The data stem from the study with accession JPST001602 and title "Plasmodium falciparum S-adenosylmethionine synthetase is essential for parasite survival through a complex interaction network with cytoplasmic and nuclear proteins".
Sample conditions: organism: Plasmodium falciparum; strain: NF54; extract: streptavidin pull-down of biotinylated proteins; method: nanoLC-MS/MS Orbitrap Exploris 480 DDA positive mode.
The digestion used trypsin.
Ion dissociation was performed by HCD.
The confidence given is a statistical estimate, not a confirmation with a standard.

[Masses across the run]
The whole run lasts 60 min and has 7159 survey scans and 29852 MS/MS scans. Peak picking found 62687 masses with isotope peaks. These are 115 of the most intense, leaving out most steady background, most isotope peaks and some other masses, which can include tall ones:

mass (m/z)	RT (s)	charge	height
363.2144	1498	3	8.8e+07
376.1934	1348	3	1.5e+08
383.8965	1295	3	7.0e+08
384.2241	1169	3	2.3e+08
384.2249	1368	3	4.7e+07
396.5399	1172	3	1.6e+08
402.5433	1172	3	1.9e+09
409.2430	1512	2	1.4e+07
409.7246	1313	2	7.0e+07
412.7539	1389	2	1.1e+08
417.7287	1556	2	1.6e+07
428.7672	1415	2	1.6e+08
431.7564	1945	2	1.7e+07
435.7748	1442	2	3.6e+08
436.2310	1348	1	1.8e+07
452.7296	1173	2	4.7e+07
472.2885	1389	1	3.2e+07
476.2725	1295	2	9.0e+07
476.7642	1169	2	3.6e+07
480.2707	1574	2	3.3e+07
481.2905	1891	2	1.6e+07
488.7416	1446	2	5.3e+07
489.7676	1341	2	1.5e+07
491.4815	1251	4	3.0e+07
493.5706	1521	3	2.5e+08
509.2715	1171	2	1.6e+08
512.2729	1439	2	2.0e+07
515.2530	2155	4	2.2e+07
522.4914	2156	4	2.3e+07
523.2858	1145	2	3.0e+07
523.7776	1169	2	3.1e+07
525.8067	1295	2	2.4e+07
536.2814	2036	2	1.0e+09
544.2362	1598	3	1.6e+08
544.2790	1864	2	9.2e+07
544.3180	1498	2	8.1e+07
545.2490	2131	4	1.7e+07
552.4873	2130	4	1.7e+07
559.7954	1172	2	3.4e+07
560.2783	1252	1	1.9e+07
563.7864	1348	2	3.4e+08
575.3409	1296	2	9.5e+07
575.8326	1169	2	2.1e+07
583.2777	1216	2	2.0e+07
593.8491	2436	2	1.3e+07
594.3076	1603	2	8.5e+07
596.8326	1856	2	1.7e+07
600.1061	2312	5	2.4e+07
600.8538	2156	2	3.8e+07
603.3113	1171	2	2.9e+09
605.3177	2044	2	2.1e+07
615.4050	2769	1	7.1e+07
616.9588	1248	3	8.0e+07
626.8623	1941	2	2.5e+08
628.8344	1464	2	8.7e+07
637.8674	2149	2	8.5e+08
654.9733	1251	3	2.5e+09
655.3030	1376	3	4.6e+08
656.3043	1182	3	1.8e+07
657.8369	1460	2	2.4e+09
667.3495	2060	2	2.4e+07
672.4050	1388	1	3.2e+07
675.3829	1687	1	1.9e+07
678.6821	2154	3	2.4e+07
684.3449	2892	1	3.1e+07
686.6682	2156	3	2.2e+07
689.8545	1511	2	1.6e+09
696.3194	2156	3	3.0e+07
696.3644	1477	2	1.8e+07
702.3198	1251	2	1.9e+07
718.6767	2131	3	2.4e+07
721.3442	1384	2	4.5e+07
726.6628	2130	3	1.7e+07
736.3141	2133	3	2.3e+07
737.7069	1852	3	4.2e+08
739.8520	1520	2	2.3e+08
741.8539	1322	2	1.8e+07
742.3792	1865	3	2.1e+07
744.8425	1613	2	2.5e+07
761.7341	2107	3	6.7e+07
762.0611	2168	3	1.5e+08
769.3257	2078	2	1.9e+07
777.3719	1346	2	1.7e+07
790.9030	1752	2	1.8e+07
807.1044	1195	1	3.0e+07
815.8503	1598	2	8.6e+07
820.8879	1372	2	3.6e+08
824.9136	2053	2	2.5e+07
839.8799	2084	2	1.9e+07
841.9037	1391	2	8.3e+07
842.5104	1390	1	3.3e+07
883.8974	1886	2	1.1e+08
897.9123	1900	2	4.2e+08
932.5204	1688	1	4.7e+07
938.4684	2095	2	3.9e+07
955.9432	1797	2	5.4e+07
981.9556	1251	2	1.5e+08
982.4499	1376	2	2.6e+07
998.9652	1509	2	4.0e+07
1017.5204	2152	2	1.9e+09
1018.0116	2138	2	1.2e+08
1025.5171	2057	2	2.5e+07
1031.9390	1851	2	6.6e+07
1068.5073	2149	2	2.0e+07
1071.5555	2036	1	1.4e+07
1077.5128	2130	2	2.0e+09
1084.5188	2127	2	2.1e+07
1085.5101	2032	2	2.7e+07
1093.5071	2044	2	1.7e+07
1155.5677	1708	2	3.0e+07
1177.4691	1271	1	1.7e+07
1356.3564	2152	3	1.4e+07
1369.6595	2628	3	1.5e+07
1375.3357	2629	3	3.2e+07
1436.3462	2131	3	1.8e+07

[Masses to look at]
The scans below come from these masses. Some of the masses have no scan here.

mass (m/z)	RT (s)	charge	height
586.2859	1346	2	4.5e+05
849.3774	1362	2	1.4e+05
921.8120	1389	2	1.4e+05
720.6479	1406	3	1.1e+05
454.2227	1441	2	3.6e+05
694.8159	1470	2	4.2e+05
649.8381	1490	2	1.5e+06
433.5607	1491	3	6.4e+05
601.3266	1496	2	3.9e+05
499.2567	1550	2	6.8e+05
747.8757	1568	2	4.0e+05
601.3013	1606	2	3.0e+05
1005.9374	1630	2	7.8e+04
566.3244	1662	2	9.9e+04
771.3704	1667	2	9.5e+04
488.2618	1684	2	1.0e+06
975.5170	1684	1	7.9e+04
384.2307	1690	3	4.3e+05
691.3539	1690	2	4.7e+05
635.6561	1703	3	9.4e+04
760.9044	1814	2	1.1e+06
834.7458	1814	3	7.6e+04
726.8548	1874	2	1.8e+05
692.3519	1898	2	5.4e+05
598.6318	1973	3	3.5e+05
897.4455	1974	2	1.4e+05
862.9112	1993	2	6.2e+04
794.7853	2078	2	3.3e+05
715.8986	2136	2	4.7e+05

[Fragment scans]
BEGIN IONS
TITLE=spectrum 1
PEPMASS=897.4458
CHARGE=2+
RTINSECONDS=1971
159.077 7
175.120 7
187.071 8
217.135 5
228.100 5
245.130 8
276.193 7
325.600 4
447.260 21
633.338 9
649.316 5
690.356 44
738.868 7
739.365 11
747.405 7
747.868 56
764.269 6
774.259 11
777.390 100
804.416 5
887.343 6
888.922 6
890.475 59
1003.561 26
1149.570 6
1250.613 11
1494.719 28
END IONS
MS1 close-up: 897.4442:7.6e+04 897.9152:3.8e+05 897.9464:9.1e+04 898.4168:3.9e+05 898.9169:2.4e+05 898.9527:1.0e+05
What each peak is: 175.12 y1, 747.41 y6, 1149.57 y9, 1250.61 y10, 1494.72 y12, 747.87 y12²⁺, 804.42 y13²⁺, 187.07 b2, 738.87 y12-H2O²⁺, 739.37 y12-NH3²⁺, 159.08 a2, 888.92 precursor-NH3²⁺
Match: DALPFTEC[+57.0215]LKDTVER, probability 90%

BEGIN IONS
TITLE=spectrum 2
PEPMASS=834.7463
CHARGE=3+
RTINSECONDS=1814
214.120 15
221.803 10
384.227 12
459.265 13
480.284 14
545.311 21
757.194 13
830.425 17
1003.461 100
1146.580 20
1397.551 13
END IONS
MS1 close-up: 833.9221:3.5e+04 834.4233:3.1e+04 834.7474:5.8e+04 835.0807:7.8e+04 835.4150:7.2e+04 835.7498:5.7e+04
What each peak is: 545.31 y5, 830.43 y8, 1146.58 y11, 1003.46 y18²⁺, 384.23 b4, 480.28 b5-NH3, 214.12 internal VN
Match: GLVNIPC[+57.0215]TDEEKSTQGLDGLAER, probability 60%

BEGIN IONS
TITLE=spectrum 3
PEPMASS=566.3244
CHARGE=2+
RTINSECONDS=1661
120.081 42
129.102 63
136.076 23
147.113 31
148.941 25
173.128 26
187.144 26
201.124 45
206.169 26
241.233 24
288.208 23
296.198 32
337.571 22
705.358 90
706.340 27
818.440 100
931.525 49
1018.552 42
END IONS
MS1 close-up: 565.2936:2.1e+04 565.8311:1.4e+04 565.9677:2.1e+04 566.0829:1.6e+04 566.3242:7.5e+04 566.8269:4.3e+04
What each peak is: 288.21 y2, 705.36 y6, 818.44 y7, 931.53 y8, 1018.55 y9, 201.12 b2, 296.20 b3-H2O, 173.13 a2
Match: ISLISNSEIR, probability 95%

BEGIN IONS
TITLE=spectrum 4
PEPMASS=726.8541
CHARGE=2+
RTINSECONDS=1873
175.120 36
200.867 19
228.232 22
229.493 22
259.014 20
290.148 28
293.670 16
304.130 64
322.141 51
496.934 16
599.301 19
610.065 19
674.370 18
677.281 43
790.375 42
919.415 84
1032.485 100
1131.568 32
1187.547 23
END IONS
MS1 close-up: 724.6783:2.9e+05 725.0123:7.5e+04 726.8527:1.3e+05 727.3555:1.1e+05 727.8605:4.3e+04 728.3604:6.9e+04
What each peak is: 175.12 y1, 290.15 y2, 677.28 y6, 790.38 y7, 919.42 y8, 1032.49 y9, 1131.57 y10, 322.14 b3, 304.13 b3-H2O
Match: SSFVLELNASDDR, probability 99%

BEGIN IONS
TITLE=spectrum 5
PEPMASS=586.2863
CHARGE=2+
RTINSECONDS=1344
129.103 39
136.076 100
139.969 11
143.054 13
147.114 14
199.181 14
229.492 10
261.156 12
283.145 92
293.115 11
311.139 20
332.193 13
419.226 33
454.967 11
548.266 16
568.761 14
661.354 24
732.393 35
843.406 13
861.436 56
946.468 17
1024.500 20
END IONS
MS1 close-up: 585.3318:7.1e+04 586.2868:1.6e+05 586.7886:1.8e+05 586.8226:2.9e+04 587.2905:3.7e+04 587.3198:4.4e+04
What each peak is: 147.11 y1, 261.16 y2, 332.19 y3, 419.23 y4, 548.27 y5, 661.35 y6, 732.39 y7, 861.44 y8, 1024.50 y9, 311.14 b2, 129.10 y1-H2O, 283.15 a2, 293.12 internal YE, 136.08 Y immonium
Match: FYEALESANK, probability 99%

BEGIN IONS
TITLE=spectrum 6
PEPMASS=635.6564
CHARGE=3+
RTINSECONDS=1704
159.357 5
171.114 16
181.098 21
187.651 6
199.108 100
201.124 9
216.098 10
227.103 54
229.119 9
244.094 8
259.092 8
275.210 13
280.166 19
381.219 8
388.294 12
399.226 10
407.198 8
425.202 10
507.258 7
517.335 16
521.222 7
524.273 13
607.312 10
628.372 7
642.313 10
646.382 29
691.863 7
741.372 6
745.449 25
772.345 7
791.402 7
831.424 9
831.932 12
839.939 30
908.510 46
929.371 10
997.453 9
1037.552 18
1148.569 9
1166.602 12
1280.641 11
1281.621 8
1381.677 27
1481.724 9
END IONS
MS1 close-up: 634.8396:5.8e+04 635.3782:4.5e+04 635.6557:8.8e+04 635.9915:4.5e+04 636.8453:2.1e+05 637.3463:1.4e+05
What each peak is: none made
Match: none found

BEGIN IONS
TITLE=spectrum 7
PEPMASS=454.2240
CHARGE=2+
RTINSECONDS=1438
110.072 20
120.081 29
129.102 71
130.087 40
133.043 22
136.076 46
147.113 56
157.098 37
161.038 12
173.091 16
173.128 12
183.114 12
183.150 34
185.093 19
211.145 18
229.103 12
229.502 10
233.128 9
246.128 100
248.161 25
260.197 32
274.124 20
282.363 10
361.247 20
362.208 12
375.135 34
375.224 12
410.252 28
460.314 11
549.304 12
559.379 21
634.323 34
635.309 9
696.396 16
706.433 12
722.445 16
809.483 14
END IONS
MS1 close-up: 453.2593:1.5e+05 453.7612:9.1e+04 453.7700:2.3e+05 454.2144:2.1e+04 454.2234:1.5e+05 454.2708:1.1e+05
What each peak is: 147.11 y1, 260.20 y2, 375.22 y3, 634.32 y5, 274.12 b2, 129.10 y1-H2O, 130.09 y1-NH3, 133.04 a1, 246.13 a2, 375.14 internal C[+57.0215]VD
Match: C[+57.0215]IC[+57.0215]VDLK, probability 95%

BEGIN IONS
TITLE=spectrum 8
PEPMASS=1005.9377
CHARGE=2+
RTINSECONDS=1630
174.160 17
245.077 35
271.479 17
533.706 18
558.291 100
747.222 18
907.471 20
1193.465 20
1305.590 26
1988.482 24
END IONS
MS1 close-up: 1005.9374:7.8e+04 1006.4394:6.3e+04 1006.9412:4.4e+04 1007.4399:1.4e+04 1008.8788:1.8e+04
What each peak is: 558.29 y5, 1305.59 y11, 245.08 b2, 1193.47 b10-H2O
Match: EDISTC[+57.0215]NEFDELPENAK, probability 60%

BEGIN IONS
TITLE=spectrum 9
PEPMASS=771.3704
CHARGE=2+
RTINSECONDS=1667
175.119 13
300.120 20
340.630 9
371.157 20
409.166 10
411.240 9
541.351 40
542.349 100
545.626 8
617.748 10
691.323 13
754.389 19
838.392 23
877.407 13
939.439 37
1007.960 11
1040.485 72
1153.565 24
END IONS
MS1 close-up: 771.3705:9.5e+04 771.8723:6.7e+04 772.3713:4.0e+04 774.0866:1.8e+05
What each peak is: 175.12 y1, 691.32 y6, 838.39 y7, 939.44 y8, 1040.49 y9, 1153.57 y10, 300.12 b3-H2O, 371.16 b4-H2O
Match: ESTAITTFSNMSPR, probability 90%

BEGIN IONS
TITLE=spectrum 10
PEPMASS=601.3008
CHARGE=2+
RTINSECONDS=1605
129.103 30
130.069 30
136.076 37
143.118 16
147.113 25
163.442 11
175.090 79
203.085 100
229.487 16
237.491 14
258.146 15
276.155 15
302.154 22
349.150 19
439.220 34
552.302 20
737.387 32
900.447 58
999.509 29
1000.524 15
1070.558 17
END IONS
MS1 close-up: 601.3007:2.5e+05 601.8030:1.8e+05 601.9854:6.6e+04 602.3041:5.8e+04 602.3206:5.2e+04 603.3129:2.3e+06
What each peak is: 147.11 y1, 276.16 y2, 439.22 y3, 552.30 y4, 737.39 y6, 900.45 y7, 999.51 y8, 1070.56 y9, 203.09 b2, 302.15 b3, 129.10 y1-H2O, 258.15 y2-H2O, 175.09 a2, 349.15 internal YNA, 136.08 Y immonium
Match: MAVYNALYEK, probability 99%

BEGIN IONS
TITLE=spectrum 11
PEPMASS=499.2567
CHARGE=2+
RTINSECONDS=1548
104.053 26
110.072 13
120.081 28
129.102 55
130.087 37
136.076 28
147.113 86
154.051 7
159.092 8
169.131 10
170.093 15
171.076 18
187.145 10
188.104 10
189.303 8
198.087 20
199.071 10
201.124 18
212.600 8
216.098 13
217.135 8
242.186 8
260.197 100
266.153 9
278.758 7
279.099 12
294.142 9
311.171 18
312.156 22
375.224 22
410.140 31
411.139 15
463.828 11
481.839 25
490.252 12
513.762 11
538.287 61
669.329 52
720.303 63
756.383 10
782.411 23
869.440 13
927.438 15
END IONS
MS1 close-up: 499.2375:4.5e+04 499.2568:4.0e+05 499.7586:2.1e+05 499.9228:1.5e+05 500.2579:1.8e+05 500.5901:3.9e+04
What each peak is: 147.11 y1, 260.20 y2, 375.22 y3, 538.29 y4, 669.33 y5, 782.41 y6, 869.44 y7, 216.10 b2, 129.10 y1-H2O, 130.09 y1-NH3, 242.19 y2-H2O, 198.09 b2-H2O, 199.07 b2-NH3, 311.17 b3-H2O, 312.16 b3-NH3, 720.30 b6-H2O, 188.10 a2, 490.25 precursor-H2O²⁺, 201.12 internal SL, 279.10 internal YD, 410.14 internal MYD, 104.05 M immonium, 136.08 Y immonium
Match: QSLMYDIK, probability 99%

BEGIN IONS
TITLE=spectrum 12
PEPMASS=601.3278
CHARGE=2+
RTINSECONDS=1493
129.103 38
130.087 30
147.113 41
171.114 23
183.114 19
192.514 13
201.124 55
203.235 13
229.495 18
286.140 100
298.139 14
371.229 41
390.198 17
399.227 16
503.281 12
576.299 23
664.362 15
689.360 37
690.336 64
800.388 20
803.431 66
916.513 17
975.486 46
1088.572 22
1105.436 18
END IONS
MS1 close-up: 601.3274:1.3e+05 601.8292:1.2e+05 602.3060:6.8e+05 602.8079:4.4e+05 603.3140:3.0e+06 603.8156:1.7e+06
What each peak is: 147.11 y1, 390.20 y3, 576.30 y5, 690.34 y6, 803.43 y7, 916.51 y8, 1088.57 y10, 171.11 b2, 286.14 b3, 399.23 b4, 129.10 y1-H2O, 130.09 y1-NH3, 371.23 a4
Match: LGDIINSVNEK, probability 99%

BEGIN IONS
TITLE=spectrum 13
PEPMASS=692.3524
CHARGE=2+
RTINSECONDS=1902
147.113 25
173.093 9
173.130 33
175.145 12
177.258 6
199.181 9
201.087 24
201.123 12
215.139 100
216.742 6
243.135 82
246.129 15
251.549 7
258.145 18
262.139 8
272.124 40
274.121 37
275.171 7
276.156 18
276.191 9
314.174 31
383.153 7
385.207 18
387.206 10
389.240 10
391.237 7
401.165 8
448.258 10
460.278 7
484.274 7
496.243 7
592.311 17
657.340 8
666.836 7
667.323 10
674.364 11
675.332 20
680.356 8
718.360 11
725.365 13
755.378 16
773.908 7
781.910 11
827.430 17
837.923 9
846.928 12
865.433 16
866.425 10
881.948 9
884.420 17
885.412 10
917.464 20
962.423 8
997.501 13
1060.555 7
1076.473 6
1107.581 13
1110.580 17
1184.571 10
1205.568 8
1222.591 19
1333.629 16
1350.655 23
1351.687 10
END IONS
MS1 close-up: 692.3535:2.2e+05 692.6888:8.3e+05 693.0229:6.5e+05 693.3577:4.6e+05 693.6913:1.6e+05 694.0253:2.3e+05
What each peak is: 147.11 y1, 275.17 y3, 592.31 y6, 755.38 y7, 884.42 y8, 997.50 y9, 1110.58 y10, 274.12 b2, 387.21 b3, 258.15 y3-NH3, 246.13 a2
Match: LC[+57.0215]LIEYGPYAGK, probability 99%
Likely also present: IEAAELVQDNKFEEALEK [z=3] - 243.14 b2, 276.16 y2, 314.17 b3, 385.21 b4, 389.24 y3, 460.28 y4, 718.36 y6, 865.43 y7, 1222.59 y10, 1350.66 y11

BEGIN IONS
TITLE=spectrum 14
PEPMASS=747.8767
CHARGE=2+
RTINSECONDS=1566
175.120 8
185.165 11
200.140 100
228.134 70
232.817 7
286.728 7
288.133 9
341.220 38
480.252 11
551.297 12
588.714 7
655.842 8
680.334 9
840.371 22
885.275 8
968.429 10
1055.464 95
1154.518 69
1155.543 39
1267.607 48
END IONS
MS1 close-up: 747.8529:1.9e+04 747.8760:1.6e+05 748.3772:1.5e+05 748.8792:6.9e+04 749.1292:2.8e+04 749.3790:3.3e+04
What each peak is: 175.12 y1, 480.25 y4, 551.30 y5, 680.33 y6, 840.37 y7, 968.43 y8, 1055.46 y9, 1154.52 y10, 1267.61 y11, 228.13 b2, 341.22 b3, 1155.54 b11-H2O, 200.14 a2
Match: NIIVSQC[+57.0215]EATGFR, probability 99%

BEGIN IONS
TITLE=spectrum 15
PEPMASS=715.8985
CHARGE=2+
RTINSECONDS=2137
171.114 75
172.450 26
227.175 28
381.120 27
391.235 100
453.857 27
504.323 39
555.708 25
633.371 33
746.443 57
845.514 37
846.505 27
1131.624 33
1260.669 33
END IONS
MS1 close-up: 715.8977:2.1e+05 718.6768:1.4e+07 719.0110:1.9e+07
What each peak is: 391.24 y3, 504.32 y4, 633.37 y5, 746.44 y6, 845.51 y7, 1131.62 y10, 1260.67 y11, 171.11 b2
Match: VAEGTQVLELPFK, probability 99%

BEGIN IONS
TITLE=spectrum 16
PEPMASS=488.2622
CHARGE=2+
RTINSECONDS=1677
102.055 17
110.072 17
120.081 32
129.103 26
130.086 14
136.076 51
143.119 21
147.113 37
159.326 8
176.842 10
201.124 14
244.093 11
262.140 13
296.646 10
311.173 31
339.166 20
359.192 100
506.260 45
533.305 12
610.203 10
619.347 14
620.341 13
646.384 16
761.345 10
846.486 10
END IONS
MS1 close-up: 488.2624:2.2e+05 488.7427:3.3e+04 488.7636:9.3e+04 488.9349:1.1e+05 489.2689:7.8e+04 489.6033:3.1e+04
What each peak is: 147.11 y1, 262.14 y2, 359.19 y3, 506.26 y4, 619.35 y5, 244.09 b3, 129.10 y1-H2O, 130.09 y1-NH3, 339.17 b4-H2O, 102.06 a1, 120.08 F immonium
Match: EGGLIFPDK, probability 99%

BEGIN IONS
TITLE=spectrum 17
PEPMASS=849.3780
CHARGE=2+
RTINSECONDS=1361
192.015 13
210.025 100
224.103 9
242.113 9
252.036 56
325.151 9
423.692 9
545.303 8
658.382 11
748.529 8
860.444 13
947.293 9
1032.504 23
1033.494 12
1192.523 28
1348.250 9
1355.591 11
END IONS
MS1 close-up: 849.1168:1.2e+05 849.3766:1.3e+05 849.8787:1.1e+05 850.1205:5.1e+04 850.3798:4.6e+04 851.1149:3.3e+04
What each peak is: 545.30 y4, 658.38 y5, 860.44 y7, 1032.50 y9, 1192.52 y10, 1355.59 y11, 242.11 b3, 224.10 b3-H2O, 325.15 b4-H2O
Match: PSGTYC[+57.0215]GDSDLQLER, probability 99%

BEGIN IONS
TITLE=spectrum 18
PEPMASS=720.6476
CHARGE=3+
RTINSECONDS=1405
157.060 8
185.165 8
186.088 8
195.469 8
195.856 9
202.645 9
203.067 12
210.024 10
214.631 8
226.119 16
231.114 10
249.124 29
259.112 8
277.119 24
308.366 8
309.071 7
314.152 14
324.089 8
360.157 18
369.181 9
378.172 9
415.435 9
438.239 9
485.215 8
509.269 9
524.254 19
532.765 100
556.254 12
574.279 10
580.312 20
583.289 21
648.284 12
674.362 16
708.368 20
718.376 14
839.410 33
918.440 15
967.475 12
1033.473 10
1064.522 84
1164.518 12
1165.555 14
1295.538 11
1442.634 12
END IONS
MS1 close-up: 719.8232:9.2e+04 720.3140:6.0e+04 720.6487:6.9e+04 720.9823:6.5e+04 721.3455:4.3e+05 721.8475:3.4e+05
What each peak is: 718.38 y6, 1164.52 y10, 1295.54 y11, 648.28 y11²⁺, 1442.63 y12, 203.07 b2
Match: SDENSAIFMDDSESDVNRK at M+1, probability 90%

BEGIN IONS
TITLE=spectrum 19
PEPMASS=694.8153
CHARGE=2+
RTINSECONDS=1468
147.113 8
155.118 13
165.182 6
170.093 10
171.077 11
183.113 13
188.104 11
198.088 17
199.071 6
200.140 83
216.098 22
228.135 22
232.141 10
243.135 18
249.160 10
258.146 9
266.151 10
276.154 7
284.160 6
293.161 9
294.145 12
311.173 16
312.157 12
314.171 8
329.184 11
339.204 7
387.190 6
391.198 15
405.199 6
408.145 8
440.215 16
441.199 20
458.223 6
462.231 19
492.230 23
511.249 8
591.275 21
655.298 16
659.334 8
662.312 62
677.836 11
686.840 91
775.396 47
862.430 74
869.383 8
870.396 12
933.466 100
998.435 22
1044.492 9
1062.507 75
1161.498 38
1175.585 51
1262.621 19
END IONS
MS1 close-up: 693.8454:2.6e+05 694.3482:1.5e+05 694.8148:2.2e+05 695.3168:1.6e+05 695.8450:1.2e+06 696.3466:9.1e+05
What each peak is: 147.11 y1, 276.15 y2, 405.20 y3, 492.23 y4, 655.30 y5, 869.38 y7, 998.44 y8, 1161.50 y9, 228.14 b2, 391.20 b3, 258.15 y2-H2O, 387.19 y3-H2O, 200.14 a2
Match: NLYEDVYSEEK, probability 99%

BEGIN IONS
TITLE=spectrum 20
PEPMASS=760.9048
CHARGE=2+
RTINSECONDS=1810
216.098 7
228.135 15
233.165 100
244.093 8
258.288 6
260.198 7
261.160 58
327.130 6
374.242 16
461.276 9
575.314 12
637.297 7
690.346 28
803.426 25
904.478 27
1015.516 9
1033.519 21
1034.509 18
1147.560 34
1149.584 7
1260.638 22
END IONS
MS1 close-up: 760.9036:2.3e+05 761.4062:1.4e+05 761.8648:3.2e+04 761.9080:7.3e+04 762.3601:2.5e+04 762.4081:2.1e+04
What each peak is: 260.20 y2, 461.28 y4, 575.31 y5, 690.35 y6, 803.43 y7, 904.48 y8, 1033.52 y9, 1260.64 y11, 261.16 b2, 374.24 b3, 1147.56 b10, 1015.52 y9-H2O, 233.17 a2, 216.10 internal NE-CO, 228.14 internal IN, 244.09 internal NE
Match: FIINETIDNSNIK, probability 99%

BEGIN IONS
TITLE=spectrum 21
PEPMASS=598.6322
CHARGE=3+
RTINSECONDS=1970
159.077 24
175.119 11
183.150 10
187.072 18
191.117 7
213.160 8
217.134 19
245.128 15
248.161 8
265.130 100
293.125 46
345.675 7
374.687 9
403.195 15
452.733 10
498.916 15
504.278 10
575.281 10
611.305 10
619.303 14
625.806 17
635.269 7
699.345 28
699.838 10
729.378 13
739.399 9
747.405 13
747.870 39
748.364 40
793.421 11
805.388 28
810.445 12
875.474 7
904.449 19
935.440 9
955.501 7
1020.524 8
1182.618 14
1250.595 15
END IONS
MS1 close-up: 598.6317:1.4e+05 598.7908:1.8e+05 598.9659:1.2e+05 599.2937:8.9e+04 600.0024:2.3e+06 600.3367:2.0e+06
Same neutral mass as scan 1, in a different charge state and at about the same time. Shared peaks include scan 1's b2, y1, y6, y10 and y12²⁺.
What each peak is: 175.12 y1, 504.28 y4, 619.30 y5, 747.41 y6, 1020.52 y8, 575.28 y9²⁺, 1250.60 y10, 625.81 y10²⁺, 699.35 y11²⁺, 747.87 y12²⁺, 498.92 y12³⁺, 187.07 b2, 729.38 y6-H2O, 159.08 a2
Match: DALPFTEC[+57.0215]LKDTVER, probability 99%

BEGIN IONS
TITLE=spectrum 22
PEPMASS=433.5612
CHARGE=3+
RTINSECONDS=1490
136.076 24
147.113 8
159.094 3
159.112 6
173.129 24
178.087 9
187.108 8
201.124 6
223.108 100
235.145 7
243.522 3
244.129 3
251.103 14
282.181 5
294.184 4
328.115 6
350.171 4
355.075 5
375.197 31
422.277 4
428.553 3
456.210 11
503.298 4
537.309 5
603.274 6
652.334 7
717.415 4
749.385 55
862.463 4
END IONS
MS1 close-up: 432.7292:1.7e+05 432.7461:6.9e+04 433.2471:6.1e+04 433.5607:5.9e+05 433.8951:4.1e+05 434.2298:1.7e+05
What each peak is: 147.11 y1, 294.18 y2, 422.28 y3, 537.31 y4, 652.33 y5, 749.39 y6, 375.20 y6²⁺, 862.46 y7, 251.10 b2, 350.17 b3, 223.11 a2, 159.11 internal VS-CO, 173.13 internal SI-CO, 187.11 internal VS, 201.12 internal SI, 244.13 internal DK, 328.12 internal PDD, 456.21 internal PDDK, 136.08 Y immonium
Match: SYVSIPDDKFK, probability 99%

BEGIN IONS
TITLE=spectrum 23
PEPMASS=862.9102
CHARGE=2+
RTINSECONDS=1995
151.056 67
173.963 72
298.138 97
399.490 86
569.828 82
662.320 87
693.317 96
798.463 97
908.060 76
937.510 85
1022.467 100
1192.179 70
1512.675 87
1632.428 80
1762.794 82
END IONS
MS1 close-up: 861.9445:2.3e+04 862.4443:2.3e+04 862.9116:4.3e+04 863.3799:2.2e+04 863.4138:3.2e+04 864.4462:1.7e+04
What each peak is: 693.32 y5, 1022.47 y8, 1512.68 y12
Match: VINDNFDTLPFC[+57.0215]NR, probability 60%

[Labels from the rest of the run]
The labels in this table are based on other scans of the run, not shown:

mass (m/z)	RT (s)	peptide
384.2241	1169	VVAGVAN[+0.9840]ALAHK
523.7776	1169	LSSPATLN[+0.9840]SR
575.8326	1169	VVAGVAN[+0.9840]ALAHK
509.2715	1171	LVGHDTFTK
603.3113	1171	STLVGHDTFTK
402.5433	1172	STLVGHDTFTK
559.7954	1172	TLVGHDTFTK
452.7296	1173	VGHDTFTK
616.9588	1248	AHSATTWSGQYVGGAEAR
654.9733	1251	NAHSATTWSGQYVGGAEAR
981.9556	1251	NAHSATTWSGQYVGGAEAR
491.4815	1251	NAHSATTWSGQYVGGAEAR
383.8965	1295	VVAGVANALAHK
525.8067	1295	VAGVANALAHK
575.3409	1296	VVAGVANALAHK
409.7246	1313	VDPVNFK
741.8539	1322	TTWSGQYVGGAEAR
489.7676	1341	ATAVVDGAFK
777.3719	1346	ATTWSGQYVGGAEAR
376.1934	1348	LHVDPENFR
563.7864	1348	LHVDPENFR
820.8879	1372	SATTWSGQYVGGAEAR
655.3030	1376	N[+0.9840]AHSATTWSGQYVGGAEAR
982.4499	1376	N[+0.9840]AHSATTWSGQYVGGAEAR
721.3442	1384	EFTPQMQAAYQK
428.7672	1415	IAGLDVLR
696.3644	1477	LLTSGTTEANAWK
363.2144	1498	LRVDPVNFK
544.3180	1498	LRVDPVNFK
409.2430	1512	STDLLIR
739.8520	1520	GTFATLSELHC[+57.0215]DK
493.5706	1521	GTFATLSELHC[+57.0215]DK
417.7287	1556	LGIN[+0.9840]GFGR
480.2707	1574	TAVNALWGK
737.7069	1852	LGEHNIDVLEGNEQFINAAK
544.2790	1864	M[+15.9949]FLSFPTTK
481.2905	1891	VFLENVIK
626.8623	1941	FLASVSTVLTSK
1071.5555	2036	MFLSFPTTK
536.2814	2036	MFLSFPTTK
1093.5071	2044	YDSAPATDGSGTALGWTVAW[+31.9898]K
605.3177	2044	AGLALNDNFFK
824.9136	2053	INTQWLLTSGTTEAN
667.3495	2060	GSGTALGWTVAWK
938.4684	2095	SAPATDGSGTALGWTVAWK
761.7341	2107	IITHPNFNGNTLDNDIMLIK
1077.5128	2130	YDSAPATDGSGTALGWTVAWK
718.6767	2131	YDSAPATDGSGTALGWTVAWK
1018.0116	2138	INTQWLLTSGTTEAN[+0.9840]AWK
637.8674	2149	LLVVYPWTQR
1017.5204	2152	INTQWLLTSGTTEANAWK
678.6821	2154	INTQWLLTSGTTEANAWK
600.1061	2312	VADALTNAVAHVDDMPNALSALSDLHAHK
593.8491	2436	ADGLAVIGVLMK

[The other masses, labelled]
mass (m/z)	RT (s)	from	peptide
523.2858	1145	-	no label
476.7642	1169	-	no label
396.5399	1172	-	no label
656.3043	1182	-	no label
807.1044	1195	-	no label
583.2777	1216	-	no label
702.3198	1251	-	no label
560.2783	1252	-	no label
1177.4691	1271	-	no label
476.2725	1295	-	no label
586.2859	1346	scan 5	FYEALESANK
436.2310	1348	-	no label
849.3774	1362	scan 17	PSGTYC[+57.0215]GDSDLQLER
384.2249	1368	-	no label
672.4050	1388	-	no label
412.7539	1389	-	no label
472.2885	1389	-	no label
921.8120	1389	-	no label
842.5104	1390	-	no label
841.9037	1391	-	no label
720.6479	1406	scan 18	SDENSAIFMDDSESDVNRK at M+1
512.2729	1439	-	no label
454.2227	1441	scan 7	C[+57.0215]IC[+57.0215]VDLK
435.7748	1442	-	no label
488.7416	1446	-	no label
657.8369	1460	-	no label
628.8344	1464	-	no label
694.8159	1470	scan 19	NLYEDVYSEEK
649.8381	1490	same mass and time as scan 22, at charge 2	SYVSIPDDKFK
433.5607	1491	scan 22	SYVSIPDDKFK
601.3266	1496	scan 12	LGDIINSVNEK
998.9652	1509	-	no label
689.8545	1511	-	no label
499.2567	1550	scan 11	QSLMYDIK
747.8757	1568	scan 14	NIIVSQC[+57.0215]EATGFR
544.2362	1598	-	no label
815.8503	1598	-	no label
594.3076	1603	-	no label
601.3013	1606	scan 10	MAVYNALYEK
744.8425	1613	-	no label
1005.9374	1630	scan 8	EDISTC[+57.0215]NEFDELPENAK (uncertain)
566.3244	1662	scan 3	ISLISNSEIR
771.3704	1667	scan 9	ESTAITTFSNMSPR
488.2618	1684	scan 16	EGGLIFPDK
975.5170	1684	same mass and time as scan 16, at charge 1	EGGLIFPDK
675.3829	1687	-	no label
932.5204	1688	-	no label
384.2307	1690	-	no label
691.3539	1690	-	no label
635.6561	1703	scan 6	no label
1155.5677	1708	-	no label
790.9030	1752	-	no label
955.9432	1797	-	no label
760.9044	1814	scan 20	FIINETIDNSNIK
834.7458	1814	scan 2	GLVNIPC[+57.0215]TDEEKSTQGLDGLAER (uncertain)
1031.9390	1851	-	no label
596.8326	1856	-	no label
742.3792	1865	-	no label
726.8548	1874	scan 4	SSFVLELNASDDR
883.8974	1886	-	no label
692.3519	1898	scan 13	LC[+57.0215]LIEYGPYAGK
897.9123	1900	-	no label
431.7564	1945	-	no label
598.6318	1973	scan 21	DALPFTEC[+57.0215]LKDTVER
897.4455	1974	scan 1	DALPFTEC[+57.0215]LKDTVER
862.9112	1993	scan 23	VINDNFDTLPFC[+57.0215]NR (uncertain)
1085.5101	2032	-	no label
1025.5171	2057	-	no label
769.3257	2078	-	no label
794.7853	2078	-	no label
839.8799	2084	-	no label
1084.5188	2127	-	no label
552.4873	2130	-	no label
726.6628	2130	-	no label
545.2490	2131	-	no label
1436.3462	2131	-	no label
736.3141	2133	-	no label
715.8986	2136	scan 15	VAEGTQVLELPFK
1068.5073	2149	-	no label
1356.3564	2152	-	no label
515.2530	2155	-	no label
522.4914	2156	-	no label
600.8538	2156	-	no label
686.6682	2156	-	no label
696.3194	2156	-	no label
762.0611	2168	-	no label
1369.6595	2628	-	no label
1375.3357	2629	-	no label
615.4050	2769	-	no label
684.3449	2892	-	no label